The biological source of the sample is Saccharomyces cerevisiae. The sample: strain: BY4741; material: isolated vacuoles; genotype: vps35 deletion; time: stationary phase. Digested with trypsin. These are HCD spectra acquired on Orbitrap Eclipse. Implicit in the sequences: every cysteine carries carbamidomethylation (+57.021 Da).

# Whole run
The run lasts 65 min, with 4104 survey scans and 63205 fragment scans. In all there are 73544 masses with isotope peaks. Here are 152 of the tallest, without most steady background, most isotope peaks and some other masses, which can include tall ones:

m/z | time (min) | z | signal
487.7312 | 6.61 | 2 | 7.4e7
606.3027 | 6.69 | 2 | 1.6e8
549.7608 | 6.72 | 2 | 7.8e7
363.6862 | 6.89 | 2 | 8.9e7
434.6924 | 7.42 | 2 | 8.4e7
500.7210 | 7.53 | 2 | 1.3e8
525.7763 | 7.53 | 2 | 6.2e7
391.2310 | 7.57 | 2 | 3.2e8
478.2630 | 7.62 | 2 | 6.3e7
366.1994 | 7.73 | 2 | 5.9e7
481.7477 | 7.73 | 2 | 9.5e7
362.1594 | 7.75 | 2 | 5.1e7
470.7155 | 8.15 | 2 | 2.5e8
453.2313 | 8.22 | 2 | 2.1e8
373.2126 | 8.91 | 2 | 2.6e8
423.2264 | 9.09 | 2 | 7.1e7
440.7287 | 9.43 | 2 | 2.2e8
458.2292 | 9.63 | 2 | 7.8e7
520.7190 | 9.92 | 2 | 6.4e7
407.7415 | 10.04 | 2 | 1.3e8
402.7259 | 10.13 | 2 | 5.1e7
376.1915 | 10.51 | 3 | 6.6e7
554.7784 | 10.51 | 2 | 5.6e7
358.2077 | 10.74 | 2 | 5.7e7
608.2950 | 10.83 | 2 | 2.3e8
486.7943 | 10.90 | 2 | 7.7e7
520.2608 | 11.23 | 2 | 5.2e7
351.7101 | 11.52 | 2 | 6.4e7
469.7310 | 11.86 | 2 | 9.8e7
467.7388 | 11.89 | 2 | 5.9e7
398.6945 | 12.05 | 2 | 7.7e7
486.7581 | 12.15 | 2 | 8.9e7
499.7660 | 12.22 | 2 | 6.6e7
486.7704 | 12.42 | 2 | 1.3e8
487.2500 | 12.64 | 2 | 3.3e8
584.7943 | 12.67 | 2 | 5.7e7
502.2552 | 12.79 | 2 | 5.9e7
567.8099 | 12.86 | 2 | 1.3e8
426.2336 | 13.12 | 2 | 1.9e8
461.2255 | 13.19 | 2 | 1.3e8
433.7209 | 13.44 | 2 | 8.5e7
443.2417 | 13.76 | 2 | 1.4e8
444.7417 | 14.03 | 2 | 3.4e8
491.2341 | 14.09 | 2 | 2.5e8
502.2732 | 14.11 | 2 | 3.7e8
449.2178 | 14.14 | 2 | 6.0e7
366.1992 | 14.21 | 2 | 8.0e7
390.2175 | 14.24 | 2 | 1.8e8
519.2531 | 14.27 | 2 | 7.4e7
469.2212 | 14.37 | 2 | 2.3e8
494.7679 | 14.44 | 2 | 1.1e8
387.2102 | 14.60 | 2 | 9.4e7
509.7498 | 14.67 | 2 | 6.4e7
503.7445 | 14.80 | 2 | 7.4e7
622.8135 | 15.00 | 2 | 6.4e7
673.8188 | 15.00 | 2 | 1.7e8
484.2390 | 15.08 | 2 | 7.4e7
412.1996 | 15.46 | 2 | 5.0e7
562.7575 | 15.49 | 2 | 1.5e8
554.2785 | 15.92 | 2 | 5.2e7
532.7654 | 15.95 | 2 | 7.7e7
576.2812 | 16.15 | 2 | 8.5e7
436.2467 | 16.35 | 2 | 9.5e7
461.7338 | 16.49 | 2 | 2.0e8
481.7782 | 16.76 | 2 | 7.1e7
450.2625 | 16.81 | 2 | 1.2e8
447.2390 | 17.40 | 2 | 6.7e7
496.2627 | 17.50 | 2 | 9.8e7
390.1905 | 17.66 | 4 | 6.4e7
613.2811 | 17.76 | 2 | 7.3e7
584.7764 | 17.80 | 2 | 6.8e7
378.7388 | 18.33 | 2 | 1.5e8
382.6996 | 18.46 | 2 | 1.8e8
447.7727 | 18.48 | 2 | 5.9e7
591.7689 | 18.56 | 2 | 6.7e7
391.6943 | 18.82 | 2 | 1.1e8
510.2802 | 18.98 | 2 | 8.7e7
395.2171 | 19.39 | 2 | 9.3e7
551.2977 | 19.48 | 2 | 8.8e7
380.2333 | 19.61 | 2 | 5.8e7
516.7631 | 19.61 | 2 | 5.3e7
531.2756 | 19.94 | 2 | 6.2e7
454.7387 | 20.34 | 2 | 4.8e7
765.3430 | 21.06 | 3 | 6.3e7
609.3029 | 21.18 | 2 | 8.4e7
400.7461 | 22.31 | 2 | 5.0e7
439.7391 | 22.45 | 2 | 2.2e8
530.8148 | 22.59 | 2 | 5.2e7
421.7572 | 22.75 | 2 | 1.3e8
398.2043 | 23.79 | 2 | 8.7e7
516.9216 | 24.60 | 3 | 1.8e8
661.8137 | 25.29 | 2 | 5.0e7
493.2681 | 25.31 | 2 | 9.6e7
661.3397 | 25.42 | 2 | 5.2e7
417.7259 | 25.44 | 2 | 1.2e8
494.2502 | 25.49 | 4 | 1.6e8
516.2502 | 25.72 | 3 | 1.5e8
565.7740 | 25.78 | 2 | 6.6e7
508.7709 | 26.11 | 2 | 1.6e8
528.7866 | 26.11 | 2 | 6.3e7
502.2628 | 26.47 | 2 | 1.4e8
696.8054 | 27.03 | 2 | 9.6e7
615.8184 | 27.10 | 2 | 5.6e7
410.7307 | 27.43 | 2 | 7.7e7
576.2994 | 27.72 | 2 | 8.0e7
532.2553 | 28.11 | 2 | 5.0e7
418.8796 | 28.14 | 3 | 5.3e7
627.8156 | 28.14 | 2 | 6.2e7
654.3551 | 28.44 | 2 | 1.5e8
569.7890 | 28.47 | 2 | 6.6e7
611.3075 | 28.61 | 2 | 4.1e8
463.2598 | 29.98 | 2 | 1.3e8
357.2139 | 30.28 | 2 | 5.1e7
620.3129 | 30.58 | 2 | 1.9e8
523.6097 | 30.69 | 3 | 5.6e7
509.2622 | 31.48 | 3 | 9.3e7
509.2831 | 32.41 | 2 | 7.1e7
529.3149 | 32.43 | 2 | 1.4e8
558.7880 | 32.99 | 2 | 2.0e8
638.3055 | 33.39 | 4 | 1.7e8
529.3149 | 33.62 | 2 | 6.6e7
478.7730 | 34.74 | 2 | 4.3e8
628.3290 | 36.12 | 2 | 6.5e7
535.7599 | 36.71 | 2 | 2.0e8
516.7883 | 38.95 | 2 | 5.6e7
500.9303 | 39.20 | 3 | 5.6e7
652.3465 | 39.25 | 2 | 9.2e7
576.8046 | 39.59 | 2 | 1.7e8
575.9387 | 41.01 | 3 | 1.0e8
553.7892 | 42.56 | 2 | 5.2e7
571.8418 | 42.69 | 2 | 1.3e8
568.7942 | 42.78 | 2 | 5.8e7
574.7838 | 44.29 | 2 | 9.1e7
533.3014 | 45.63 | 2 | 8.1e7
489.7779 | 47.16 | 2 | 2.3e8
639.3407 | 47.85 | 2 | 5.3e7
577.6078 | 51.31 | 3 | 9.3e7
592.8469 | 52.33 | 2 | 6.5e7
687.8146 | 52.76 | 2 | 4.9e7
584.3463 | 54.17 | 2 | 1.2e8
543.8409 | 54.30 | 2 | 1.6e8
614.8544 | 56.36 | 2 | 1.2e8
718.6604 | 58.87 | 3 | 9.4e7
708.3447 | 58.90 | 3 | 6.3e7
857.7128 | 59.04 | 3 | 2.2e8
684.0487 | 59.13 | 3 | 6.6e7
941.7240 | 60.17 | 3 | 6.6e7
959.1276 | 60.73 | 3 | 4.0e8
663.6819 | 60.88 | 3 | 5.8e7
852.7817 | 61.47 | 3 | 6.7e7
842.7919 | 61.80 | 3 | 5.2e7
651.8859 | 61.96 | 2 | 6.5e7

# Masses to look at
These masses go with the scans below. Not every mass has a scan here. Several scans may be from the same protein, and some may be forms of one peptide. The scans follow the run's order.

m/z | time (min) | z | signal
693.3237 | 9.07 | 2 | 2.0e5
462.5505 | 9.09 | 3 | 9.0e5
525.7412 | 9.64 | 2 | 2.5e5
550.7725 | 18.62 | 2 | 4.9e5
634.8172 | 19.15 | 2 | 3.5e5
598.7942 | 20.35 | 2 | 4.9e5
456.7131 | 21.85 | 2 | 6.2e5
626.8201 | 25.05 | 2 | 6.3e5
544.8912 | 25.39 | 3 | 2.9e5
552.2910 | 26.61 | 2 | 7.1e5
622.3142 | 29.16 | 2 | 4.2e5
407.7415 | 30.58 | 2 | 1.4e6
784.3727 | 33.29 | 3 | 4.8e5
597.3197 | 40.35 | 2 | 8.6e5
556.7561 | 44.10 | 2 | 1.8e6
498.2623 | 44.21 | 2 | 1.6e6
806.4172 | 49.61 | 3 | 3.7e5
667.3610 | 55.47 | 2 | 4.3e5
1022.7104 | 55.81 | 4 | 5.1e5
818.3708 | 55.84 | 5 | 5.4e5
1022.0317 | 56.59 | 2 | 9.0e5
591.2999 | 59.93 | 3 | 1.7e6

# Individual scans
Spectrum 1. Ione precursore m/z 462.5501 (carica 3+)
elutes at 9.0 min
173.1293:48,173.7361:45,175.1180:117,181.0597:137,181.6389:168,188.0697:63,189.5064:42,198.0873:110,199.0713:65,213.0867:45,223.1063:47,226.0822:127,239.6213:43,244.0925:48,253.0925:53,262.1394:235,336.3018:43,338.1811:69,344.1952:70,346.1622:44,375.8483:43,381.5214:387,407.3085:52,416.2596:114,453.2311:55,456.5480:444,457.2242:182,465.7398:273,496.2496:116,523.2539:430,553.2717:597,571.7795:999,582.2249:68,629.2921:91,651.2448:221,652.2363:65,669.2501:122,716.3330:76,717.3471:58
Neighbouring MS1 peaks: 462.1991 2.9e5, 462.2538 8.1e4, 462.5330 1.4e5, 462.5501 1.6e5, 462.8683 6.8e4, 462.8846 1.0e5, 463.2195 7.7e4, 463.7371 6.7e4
Interpretation: QDPDQDRDLQR, 99%
From: GPI ethanolamine phosphate transferase 2 (LAS21, P40367)
Marked peaks: 175.1180 is y1; 213.0867 is internal-DP; 226.0822 is b2-H2O; 244.0925 is b2; 344.1952 is y5++; 381.5214 is y9+++; 416.2596 is y3; 456.5480 is p-H2O+++; 457.2242 is y7-NH3++; 465.7398 is y7++; 523.2539 is y8++; 571.7795 is y9++; 629.2921 is y10++

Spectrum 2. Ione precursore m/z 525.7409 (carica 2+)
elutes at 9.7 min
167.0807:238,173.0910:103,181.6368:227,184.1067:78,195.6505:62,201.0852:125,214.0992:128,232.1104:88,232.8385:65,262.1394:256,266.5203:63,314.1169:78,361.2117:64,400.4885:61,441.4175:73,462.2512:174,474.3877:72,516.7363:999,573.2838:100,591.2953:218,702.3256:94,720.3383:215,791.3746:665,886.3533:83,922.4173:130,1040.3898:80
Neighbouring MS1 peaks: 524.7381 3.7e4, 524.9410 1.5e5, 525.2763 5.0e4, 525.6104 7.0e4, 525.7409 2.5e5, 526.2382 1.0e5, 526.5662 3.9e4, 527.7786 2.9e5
Interpretation: QMAEETVDK, 99%
From: Glycerol-3-phosphate dehydrogenase, mitochondrial (GUT2, P32191)
Marked peaks: 173.0910 is internal-AE-CO; 201.0852 is internal-AE; 232.1104 is a2; 262.1394 is y2; 314.1169 is b3-NH3; 361.2117 is y3; 462.2512 is y4; 516.7363 is p-H2O++; 573.2838 is y5-H2O; 591.2953 is y5; 702.3256 is y6-H2O; 720.3383 is y6; 791.3746 is y7; 886.3533 is b8-H2O; 922.4173 is y8

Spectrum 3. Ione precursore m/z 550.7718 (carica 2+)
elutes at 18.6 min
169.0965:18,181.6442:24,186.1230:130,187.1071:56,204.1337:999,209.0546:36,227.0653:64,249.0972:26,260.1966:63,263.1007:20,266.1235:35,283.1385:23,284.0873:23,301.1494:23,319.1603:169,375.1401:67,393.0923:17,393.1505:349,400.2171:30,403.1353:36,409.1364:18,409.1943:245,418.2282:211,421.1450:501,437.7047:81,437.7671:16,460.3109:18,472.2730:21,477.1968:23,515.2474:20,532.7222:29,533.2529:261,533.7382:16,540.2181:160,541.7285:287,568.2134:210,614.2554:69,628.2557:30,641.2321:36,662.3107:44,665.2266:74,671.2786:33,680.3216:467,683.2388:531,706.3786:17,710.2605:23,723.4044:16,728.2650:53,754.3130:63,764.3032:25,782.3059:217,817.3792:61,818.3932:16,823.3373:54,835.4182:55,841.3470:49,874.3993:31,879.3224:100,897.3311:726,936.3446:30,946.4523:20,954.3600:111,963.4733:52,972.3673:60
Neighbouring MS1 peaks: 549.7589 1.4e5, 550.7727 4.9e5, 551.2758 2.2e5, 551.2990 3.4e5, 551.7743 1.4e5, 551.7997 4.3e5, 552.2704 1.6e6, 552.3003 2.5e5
Interpretation: HQEMDSILK, 90%
From: GPI ethanolamine phosphate transferase 2 (LAS21, P40367)
Marked peaks: 249.0972 is b2-NH3; 260.1966 is y2; 266.1235 is b2; 460.3109 is y4; 641.2321 is b5; 706.3786 is y6; 728.2650 is b6; 818.3932 is y7-NH3; 823.3373 is b7-H2O; 835.4182 is y7; 841.3470 is b7; 946.4523 is y8-NH3; 963.4733 is y8

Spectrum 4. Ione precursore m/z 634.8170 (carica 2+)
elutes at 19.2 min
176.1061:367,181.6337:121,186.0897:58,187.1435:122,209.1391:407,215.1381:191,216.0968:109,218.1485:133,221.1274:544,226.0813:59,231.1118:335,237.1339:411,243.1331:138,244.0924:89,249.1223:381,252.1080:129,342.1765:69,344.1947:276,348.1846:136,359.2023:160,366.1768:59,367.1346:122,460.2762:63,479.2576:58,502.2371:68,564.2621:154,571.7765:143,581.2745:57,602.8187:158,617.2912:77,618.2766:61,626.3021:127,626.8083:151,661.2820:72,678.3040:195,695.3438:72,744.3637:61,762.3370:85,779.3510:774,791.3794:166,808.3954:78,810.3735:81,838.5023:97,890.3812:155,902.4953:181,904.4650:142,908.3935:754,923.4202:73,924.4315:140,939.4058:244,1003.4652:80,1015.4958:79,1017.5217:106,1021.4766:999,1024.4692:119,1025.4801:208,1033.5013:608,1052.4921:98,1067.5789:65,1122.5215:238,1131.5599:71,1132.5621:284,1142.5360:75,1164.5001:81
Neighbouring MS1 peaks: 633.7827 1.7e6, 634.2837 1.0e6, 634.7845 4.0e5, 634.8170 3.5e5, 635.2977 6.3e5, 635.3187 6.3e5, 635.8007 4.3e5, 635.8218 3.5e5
Interpretation: HNDPTLM(+15.99)SPLK, 90%
From: Signal recognition particle receptor subunit alpha homolog (SRP101, P32916)
Marked peaks: 252.1080 is b2; 367.1346 is b3; 602.8187 is p-CH4SO++; 626.3021 is p-NH3++; 626.8083 is p-NH3++ isotope; 838.5023 is y8-CH4SO; 902.4953 is y8; 1017.5217 is y9; 1122.5215 is b10; 1131.5599 is y10
Further peaks fit a co-eluting peptide: FTLETNSESNK [z=2] - 249.1223 is b2; 348.1846 is y3; 564.2621 is y5; 678.3040 is y6; 779.3510 is y7; 908.3935 is y8; 1021.4766 is y9

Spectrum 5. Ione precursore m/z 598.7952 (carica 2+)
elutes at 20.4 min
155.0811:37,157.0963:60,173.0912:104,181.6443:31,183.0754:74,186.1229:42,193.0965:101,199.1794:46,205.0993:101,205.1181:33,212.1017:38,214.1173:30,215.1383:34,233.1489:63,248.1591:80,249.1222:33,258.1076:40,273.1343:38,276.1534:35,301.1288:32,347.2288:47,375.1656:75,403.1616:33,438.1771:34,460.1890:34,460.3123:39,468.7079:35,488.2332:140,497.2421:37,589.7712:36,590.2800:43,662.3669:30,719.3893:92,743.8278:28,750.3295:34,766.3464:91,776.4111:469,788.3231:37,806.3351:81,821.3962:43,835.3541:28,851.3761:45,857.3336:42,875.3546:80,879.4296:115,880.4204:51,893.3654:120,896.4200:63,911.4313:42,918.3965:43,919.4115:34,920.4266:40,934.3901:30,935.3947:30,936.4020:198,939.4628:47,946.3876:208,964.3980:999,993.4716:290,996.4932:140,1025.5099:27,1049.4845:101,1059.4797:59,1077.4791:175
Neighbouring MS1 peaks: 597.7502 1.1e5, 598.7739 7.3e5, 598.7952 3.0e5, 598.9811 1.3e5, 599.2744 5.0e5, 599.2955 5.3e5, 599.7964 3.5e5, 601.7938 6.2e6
Interpretation: EAGYGGSDLVTK, 90%
From: Signal recognition particle receptor subunit alpha homolog (SRP101, P32916)
Marked peaks: 173.0912 is a2; 183.0754 is b2-H2O; 248.1591 is y2; 258.1076 is b3; 347.2288 is y3; 403.1616 is b4-H2O; 460.3123 is y4; 590.2800 is p-NH3++; 662.3669 is y6; 719.3893 is y7; 776.4111 is y8; 939.4628 is y9; 996.4932 is y10

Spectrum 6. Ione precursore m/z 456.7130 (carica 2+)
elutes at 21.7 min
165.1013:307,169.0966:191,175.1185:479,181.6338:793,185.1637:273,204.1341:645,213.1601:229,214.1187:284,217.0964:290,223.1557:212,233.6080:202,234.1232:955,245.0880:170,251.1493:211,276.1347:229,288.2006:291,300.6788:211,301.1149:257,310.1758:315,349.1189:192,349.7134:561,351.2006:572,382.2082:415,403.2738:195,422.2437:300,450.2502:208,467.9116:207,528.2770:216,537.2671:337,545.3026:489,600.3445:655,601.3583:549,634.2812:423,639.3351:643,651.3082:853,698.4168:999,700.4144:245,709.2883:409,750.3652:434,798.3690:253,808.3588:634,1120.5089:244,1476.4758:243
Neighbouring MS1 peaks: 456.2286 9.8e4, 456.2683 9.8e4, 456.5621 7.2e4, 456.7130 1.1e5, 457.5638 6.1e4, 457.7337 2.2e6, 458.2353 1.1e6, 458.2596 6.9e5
Interpretation: NFNDAFGK, 99%
From: Signal recognition particle receptor subunit alpha homolog (SRP101, P32916)
Marked peaks: 204.1341 is y2; 234.1232 is a2; 245.0880 is b2-NH3; 276.1347 is internal-AFG; 301.1149 is internal-NDA; 351.2006 is y3; 422.2437 is y4; 537.2671 is y5; 634.2812 is y6-NH3; 651.3082 is y6; 709.2883 is b6; 798.3690 is y7

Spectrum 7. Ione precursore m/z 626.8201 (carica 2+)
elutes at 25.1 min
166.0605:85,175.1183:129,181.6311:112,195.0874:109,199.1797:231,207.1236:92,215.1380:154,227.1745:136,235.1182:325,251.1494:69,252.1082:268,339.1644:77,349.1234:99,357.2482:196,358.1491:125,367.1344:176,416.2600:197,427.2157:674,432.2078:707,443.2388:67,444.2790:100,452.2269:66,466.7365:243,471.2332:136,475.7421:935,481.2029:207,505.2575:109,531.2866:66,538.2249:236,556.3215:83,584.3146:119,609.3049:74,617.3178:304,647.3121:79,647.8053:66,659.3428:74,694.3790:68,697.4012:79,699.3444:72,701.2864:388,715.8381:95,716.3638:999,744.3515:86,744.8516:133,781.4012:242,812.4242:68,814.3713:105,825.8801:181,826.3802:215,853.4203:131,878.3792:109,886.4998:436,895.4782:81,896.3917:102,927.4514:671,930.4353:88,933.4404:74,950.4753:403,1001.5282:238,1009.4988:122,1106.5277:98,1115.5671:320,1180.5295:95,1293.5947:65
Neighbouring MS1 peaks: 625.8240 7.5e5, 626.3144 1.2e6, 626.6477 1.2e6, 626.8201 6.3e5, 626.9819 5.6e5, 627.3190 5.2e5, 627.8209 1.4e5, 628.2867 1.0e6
Compared with scan 4, the neutral mass is about 15.99 Da lighter. Shared peaks include scan 4's b2 and b3. Shifted by that mass: that scan's b10 to 1106.5277, y8 to 886.4998, y9 to 1001.5282, y10 to 1115.5671.
Interpretation: HNDPTLMSPLK, 99%
From: Signal recognition particle receptor subunit alpha homolog (SRP101, P32916)
Marked peaks: 252.1082 is b2; 349.1234 is b3-H2O; 357.2482 is y3; 367.1344 is b3; 444.2790 is y4; 878.3792 is b8-H2O; 886.4998 is y8; 896.3917 is b8; 1001.5282 is y9; 1106.5277 is b10; 1115.5671 is y10

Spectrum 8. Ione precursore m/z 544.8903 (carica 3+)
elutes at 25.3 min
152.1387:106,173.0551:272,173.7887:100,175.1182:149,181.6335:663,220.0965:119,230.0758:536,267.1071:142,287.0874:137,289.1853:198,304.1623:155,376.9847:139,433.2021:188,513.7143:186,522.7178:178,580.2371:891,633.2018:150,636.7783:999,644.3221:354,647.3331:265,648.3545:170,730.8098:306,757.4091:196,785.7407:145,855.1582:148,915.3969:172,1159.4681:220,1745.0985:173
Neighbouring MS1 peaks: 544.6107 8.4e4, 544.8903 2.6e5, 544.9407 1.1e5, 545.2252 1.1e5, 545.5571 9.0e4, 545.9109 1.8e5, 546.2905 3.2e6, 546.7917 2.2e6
Interpretation: DGGMLDEMNHEDAAK, 99%
From: Signal recognition particle receptor subunit alpha homolog (SRP101, P32916)
Marked peaks: 173.0551 is b2; 230.0758 is b3; 267.1071 is internal-HE; 289.1853 is y3; 513.7143 is y9-H2O++; 522.7178 is y9++; 580.2371 is y10++; 636.7783 is y11++; 730.8098 is y13++; 915.3969 is y8; 1159.4681 is y10

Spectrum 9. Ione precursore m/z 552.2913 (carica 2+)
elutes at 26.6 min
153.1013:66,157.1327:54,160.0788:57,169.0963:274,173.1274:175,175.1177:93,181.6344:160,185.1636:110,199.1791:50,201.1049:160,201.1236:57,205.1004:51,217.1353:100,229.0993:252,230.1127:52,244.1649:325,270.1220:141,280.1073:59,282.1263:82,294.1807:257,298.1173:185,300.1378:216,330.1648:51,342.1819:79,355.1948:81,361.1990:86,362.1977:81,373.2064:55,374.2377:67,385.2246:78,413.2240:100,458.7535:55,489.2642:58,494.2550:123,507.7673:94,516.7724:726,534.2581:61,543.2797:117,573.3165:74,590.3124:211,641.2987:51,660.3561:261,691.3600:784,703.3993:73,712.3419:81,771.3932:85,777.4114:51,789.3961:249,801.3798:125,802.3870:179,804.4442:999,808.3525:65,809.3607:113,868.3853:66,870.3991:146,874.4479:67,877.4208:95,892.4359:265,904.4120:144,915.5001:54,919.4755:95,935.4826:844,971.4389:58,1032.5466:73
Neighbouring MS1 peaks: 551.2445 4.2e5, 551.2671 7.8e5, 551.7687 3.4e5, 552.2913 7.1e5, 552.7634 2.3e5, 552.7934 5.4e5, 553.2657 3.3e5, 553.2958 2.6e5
Interpretation: APMLTTDNLK, 99%
From: Glycerol-3-phosphate dehydrogenase, mitochondrial (GUT2, P32191)
Marked peaks: 169.0963 is b2; 201.1049 is internal-PM-CO; 229.0993 is internal-PM; 282.1263 is b3-H2O; 300.1378 is b3; 342.1819 is internal-PML; 374.2377 is y3; 385.2246 is a4; 413.2240 is b4; 489.2642 is y4; 507.7673 is y9-H2O++; 516.7724 is y9++; 543.2797 is p-H2O++; 590.3124 is y5; 691.3600 is y6; 804.4442 is y7; 935.4826 is y8; 1032.5466 is y9

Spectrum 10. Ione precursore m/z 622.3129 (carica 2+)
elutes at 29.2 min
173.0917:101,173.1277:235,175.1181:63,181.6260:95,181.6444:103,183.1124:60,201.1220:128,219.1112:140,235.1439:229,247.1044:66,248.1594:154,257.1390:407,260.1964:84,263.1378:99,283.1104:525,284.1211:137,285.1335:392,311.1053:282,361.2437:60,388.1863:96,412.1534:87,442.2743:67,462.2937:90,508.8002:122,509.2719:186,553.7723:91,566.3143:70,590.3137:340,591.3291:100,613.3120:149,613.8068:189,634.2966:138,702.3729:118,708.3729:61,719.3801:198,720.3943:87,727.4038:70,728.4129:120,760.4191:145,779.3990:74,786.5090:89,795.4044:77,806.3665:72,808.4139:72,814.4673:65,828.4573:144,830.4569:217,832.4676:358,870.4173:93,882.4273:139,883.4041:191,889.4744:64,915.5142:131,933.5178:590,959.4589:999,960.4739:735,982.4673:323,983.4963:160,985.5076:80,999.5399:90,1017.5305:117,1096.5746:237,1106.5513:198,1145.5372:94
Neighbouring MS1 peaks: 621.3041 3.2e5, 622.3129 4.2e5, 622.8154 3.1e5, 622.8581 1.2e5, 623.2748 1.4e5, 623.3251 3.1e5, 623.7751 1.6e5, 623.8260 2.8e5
Interpretation: M(+15.99)YTIQETLTK, 99%
From: GPI ethanolamine phosphate transferase 2 (LAS21, P40367)
Marked peaks: 247.1044 is b2-CH4SO; 248.1594 is y2; 283.1104 is a2; 311.1053 is b2; 361.2437 is y3; 412.1534 is b3; 462.2937 is y4; 590.3137 is p-CH4SO++; 591.3291 is y5; 613.3120 is p-H2O++; 613.8068 is p-NH3++; 702.3729 is y6-NH3; 719.3801 is y6; 814.4673 is y7-H2O; 832.4676 is y7; 883.4041 is b7; 915.5142 is y8-H2O; 933.5178 is y8; 1096.5746 is y9

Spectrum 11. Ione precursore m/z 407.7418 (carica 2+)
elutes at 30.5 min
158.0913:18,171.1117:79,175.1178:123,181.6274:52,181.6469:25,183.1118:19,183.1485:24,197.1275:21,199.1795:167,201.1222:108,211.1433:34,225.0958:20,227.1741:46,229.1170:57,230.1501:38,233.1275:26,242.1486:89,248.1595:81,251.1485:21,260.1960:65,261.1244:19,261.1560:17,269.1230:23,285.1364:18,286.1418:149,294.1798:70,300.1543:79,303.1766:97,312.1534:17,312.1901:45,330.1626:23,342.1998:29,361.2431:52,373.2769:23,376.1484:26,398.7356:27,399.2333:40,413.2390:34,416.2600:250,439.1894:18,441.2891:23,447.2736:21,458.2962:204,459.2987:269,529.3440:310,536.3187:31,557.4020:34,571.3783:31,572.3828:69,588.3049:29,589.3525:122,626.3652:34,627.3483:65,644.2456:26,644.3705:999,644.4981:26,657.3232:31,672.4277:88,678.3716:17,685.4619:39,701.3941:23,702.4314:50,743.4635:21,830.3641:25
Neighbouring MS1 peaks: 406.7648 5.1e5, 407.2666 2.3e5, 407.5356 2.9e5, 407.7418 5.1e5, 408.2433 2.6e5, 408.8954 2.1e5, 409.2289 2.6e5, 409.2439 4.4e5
Interpretation: GIDLLQR, 75%
From: Mitogen-activated protein kinase FUS3 (FUS3, P16892), if the peptide is right
Marked peaks: 158.0913 is y1-NH3; 171.1117 is b2; 175.1178 is y1; 199.1795 is internal-LL-CO; 201.1222 is internal-ID-CO; 227.1741 is internal-LL; 229.1170 is internal-ID; 242.1486 is internal-LQ; 286.1418 is b3; 303.1766 is y2; 342.1998 is internal-IDL; 398.7356 is p-H2O++; 416.2600 is y3; 529.3440 is y4; 626.3652 is y5-H2O; 627.3483 is y5-NH3; 644.3705 is y5

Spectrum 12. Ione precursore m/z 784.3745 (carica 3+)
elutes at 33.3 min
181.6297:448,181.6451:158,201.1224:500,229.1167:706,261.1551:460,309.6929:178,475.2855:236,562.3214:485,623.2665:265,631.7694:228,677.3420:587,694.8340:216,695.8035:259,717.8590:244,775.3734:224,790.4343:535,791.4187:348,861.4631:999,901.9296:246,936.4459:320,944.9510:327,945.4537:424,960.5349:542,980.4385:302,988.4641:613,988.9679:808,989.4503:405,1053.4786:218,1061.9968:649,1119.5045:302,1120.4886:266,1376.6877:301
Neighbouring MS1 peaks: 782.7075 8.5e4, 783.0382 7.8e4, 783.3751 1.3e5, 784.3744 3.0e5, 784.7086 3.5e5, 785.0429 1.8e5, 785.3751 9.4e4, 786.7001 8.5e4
Interpretation: LDFSSSNSHNSSQVALDSTINK, 99%
From: Signal recognition particle receptor subunit alpha homolog (SRP101, P32916)
Marked peaks: 201.1224 is a2; 229.1167 is b2; 261.1551 is y2; 475.2855 is y4; 562.3214 is y5; 623.2665 is b12-H2O++; 677.3420 is y6; 790.4343 is y7; 861.4631 is y8; 936.4459 is y18-NH3++; 944.9510 is y18++; 945.4537 is y18++ isotope; 960.5349 is y9; 980.4385 is b19-H2O++; 988.4641 is y19++; 988.9679 is y19++ isotope; 989.4503 is b19++; 1053.4786 is y20-NH3++; 1061.9968 is y20++; 1119.5045 is y21++; 1376.6877 is y13

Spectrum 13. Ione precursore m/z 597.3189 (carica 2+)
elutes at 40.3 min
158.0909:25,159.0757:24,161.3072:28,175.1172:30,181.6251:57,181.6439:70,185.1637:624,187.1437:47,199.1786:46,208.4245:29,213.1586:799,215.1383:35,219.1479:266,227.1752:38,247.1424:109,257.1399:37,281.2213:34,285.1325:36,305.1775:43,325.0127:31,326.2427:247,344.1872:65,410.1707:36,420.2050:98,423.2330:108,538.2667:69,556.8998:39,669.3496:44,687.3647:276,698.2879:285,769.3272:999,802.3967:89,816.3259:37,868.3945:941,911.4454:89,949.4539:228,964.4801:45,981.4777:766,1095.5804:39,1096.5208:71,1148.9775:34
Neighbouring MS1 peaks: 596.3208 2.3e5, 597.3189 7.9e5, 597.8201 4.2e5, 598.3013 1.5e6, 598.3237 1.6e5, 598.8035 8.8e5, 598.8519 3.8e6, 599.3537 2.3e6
Interpretation: VLIVACDTFR, 99%
From: Signal recognition particle receptor subunit alpha homolog (SRP101, P32916)
Marked peaks: 158.0909 is y1-NH3; 175.1172 is y1; 185.1637 is a2; 199.1786 is internal-LI-CO; 213.1586 is b2; 227.1752 is internal-LI; 326.2427 is b3; 423.2330 is y3; 698.2879 is y5; 769.3272 is y6; 868.3945 is y7; 981.4777 is y8

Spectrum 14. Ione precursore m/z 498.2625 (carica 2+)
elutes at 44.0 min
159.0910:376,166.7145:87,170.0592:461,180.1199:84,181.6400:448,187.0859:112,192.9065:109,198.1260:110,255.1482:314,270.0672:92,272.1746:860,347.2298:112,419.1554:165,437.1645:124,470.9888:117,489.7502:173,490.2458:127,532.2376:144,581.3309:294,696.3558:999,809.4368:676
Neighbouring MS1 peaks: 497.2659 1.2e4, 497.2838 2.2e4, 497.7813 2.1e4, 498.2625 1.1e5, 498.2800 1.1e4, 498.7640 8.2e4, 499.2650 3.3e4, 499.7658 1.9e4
Interpretation: WIDSFSIK, 99%
From: High osmolarity signaling protein SHO1 (SHO1, P40073)
Marked peaks: 159.0910 is W immonium; 272.1746 is a2; 347.2298 is y3; 437.1645 is internal-DSFS; 489.7502 is p-NH3++; 581.3309 is y5; 696.3558 is y6; 809.4368 is y7

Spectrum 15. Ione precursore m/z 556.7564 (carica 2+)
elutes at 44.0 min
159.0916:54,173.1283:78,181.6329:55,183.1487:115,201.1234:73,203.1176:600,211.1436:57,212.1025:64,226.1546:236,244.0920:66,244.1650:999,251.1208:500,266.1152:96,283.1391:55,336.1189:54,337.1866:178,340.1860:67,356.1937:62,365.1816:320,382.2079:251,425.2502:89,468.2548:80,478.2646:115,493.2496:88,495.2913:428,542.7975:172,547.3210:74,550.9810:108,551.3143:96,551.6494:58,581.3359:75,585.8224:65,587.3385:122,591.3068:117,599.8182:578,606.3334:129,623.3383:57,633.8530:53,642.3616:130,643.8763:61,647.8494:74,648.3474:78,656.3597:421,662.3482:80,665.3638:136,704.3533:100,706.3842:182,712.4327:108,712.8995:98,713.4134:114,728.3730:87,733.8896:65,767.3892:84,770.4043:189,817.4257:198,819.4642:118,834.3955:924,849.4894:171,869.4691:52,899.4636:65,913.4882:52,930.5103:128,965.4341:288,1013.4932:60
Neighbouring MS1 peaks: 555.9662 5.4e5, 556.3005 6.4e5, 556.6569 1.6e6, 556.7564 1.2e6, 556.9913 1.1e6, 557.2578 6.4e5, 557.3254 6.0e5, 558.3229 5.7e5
Interpretation: FMGDDTWLK, 99%
From: GPI ethanolamine phosphate transferase 2 (LAS21, P40367)
Marked peaks: 159.0916 is W immonium; 251.1208 is a2; 547.3210 is y4; 662.3482 is y5; 834.3955 is y7; 965.4341 is y8

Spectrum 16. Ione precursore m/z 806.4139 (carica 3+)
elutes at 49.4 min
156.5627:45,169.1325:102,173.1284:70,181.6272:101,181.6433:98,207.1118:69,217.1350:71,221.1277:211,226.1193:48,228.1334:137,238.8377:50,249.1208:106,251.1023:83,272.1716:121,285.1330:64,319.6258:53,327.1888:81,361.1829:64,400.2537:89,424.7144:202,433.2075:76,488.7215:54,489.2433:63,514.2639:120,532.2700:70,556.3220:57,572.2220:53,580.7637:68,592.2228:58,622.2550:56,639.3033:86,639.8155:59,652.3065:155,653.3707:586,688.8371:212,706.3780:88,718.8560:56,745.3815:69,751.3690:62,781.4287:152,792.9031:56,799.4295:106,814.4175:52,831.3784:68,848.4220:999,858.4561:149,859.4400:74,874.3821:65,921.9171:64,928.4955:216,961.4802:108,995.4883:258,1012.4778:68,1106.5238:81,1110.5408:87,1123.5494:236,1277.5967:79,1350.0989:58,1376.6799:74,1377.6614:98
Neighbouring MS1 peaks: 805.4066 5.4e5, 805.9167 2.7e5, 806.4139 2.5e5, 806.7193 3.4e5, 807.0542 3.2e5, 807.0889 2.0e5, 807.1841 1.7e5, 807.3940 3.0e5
Interpretation: VPAITSHVPTDEELFQPNGIPR, 90%
From: Serine/threonine-protein phosphatase 2B catalytic subunit A2 (CMP2, P14747)
Marked peaks: 169.1325 is a2; 272.1716 is y2; 327.1888 is y6++; 556.3220 is y5; 572.2220 is internal-PTDEE; 653.3707 is y6; 688.8371 is b13++; 706.3780 is b7; 745.3815 is b14++; 781.4287 is y7; 928.4955 is y8; 1376.6799 is b13

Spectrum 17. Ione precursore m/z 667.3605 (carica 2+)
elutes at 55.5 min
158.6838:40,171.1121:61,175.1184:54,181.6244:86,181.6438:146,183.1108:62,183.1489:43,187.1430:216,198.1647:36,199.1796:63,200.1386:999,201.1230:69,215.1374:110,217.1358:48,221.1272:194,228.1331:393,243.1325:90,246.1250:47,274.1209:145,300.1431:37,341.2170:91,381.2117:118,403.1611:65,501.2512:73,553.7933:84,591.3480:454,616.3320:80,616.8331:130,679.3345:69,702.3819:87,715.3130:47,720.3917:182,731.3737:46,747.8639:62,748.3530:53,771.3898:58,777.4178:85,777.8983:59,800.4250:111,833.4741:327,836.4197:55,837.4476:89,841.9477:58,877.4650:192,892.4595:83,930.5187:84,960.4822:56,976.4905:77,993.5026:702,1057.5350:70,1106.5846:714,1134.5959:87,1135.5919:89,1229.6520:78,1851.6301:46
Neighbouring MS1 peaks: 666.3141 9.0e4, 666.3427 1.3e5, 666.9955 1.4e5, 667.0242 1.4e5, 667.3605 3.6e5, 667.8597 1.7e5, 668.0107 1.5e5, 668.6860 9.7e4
Interpretation: NIICLEPISFK, 99%
From: Ubiquitin carboxyl-terminal hydrolase 4 (DOA4, P32571)
Marked peaks: 183.1108 is internal-IS-H2O; 200.1386 is a2; 201.1230 is internal-IS; 215.1374 is internal-LE-CO; 228.1331 is b2; 243.1325 is internal-LE; 246.1250 is internal-IC-CO; 274.1209 is internal-IC; 341.2170 is b3; 381.2117 is y3; 403.1611 is internal-CLE; 501.2512 is b4; 553.7933 is y9++; 591.3480 is y5; 702.3819 is y6-H2O; 720.3917 is y6; 833.4741 is y7; 993.5026 is y8; 1106.5846 is y9

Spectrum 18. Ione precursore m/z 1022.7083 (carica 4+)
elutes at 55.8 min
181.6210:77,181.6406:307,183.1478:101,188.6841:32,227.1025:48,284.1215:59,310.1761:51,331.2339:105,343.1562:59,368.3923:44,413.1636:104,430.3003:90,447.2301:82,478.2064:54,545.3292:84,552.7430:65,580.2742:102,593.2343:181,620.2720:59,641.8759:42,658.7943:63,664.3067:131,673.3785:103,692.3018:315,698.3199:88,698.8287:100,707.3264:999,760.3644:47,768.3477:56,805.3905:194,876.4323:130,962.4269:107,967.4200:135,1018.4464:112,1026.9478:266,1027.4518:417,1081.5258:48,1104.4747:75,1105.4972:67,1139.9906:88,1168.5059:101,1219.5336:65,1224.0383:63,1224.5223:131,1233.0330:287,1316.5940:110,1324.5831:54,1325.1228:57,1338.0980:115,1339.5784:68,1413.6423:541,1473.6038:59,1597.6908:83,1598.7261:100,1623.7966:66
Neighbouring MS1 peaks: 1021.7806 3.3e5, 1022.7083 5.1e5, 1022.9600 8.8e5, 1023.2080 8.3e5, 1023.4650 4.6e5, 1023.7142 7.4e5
Interpretation: EALEHPYLQTYHDPNDEPEGEPIPPSFFEFDHYK, 90%
From: Mitogen-activated protein kinase FUS3 (FUS3, P16892)
Marked peaks: 227.1025 is internal-EP; 284.1215 is internal-PEG; 310.1761 is y2; 413.1636 is internal-EPEG; 447.2301 is y3; 580.2742 is b5; 658.7943 is y10++; 692.3018 is y5-NH3; 698.3199 is y11-H2O++; 707.3264 is y11++; 962.4269 is b16++; 967.4200 is y7-H2O; 1018.4464 is p-NH3++++; 1026.9478 is b17++; 1027.4518 is b17++ isotope; 1081.5258 is b9; 1139.9906 is b19++; 1168.5059 is b20++; 1219.5336 is y9; 1224.0383 is b21-H2O++; 1224.5223 is b21-NH3++; 1233.0330 is b21++; 1316.5940 is y10; 1338.0980 is b23++; 1413.6423 is y11; 1623.7966 is y13

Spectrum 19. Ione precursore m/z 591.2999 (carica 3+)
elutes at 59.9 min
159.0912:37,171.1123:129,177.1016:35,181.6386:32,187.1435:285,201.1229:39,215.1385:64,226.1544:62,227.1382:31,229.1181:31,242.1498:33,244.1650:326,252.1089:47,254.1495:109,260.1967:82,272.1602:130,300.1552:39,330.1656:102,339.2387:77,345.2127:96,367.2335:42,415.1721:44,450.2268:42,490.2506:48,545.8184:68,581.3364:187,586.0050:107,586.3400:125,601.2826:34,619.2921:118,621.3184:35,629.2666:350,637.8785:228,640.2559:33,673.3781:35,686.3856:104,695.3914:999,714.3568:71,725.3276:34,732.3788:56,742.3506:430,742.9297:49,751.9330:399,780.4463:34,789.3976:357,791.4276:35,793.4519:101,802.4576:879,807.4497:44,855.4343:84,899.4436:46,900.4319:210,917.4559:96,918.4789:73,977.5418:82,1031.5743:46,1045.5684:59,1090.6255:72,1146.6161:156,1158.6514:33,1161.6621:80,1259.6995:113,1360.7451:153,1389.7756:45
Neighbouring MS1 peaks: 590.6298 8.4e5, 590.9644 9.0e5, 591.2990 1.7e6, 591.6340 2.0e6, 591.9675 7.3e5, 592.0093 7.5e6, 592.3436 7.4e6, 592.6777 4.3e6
Interpretation: HNYVDILQGIEDDLK, 99%
From: Signal recognition particle receptor subunit alpha homolog (SRP101, P32916)
Marked peaks: 252.1089 is b2; 260.1967 is y2; 300.1552 is internal-GIE; 415.1721 is b3; 450.2268 is y8-H2O++; 490.2506 is y4; 601.2826 is y5-H2O; 619.2921 is y5; 621.3184 is y11-NH3++; 629.2666 is b5; 714.3568 is a6; 725.3276 is b6-NH3; 732.3788 is y6; 742.3506 is b6; 789.3976 is y7; 855.4343 is b7; 899.4436 is y8-H2O; 900.4319 is y8-NH3; 917.4559 is y8

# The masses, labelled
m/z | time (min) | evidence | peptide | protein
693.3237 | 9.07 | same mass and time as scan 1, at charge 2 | QDPDQDRDLQR | LAS21
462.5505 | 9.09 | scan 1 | QDPDQDRDLQR | LAS21
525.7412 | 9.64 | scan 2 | QMAEETVDK | GUT2
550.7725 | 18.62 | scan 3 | HQEMDSILK | LAS21
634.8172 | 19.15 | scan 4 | HNDPTLM(+15.99)SPLK | SRP101
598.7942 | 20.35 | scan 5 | EAGYGGSDLVTK | SRP101
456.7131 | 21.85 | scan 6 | NFNDAFGK | SRP101
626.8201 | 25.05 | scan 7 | HNDPTLMSPLK | SRP101
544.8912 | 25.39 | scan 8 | DGGMLDEMNHEDAAK | SRP101
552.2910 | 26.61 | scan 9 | APMLTTDNLK | GUT2
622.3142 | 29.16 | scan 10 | M(+15.99)YTIQETLTK | LAS21
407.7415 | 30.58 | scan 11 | GIDLLQR (uncertain) | FUS3, if the peptide is right
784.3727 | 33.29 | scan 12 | LDFSSSNSHNSSQVALDSTINK | SRP101
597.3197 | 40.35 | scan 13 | VLIVACDTFR | SRP101
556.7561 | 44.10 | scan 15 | FMGDDTWLK | LAS21
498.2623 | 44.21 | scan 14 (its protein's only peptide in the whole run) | WIDSFSIK | SHO1 (rests on one peptide)
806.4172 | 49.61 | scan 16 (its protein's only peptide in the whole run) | VPAITSHVPTDEELFQPNGIPR | CMP2 (rests on one peptide)
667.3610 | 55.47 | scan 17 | NIICLEPISFK | DOA4
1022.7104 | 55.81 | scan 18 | EALEHPYLQTYHDPNDEPEGEPIPPSFFEFDHYK | FUS3
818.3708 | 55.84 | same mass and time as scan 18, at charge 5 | EALEHPYLQTYHDPNDEPEGEPIPPSFFEFDHYK | FUS3
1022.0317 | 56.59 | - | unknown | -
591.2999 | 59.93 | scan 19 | HNYVDILQGIEDDLK | SRP101

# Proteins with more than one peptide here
- Scans 1, 3, 10 and 15: 4 peptides of GPI ethanolamine phosphate transferase 2 (LAS21, P40367). These scans cover residues 37-47, 150-158, 229-237 and 388-397 of its 830 residues.
- Scans 2 and 9: 2 peptides of Glycerol-3-phosphate dehydrogenase, mitochondrial (GUT2, P32191). These scans cover residues 202-211 and 467-475 of its 649 residues.
- Scans 4, 5, 6, 7, 8, 12, 13 and 19: 7 peptides of Signal recognition particle receptor subunit alpha homolog (SRP101, P32916). These scans cover residues 135-149, 213-249, 428-437, 479-490, 516-526 and 555-562 of its 621 residues.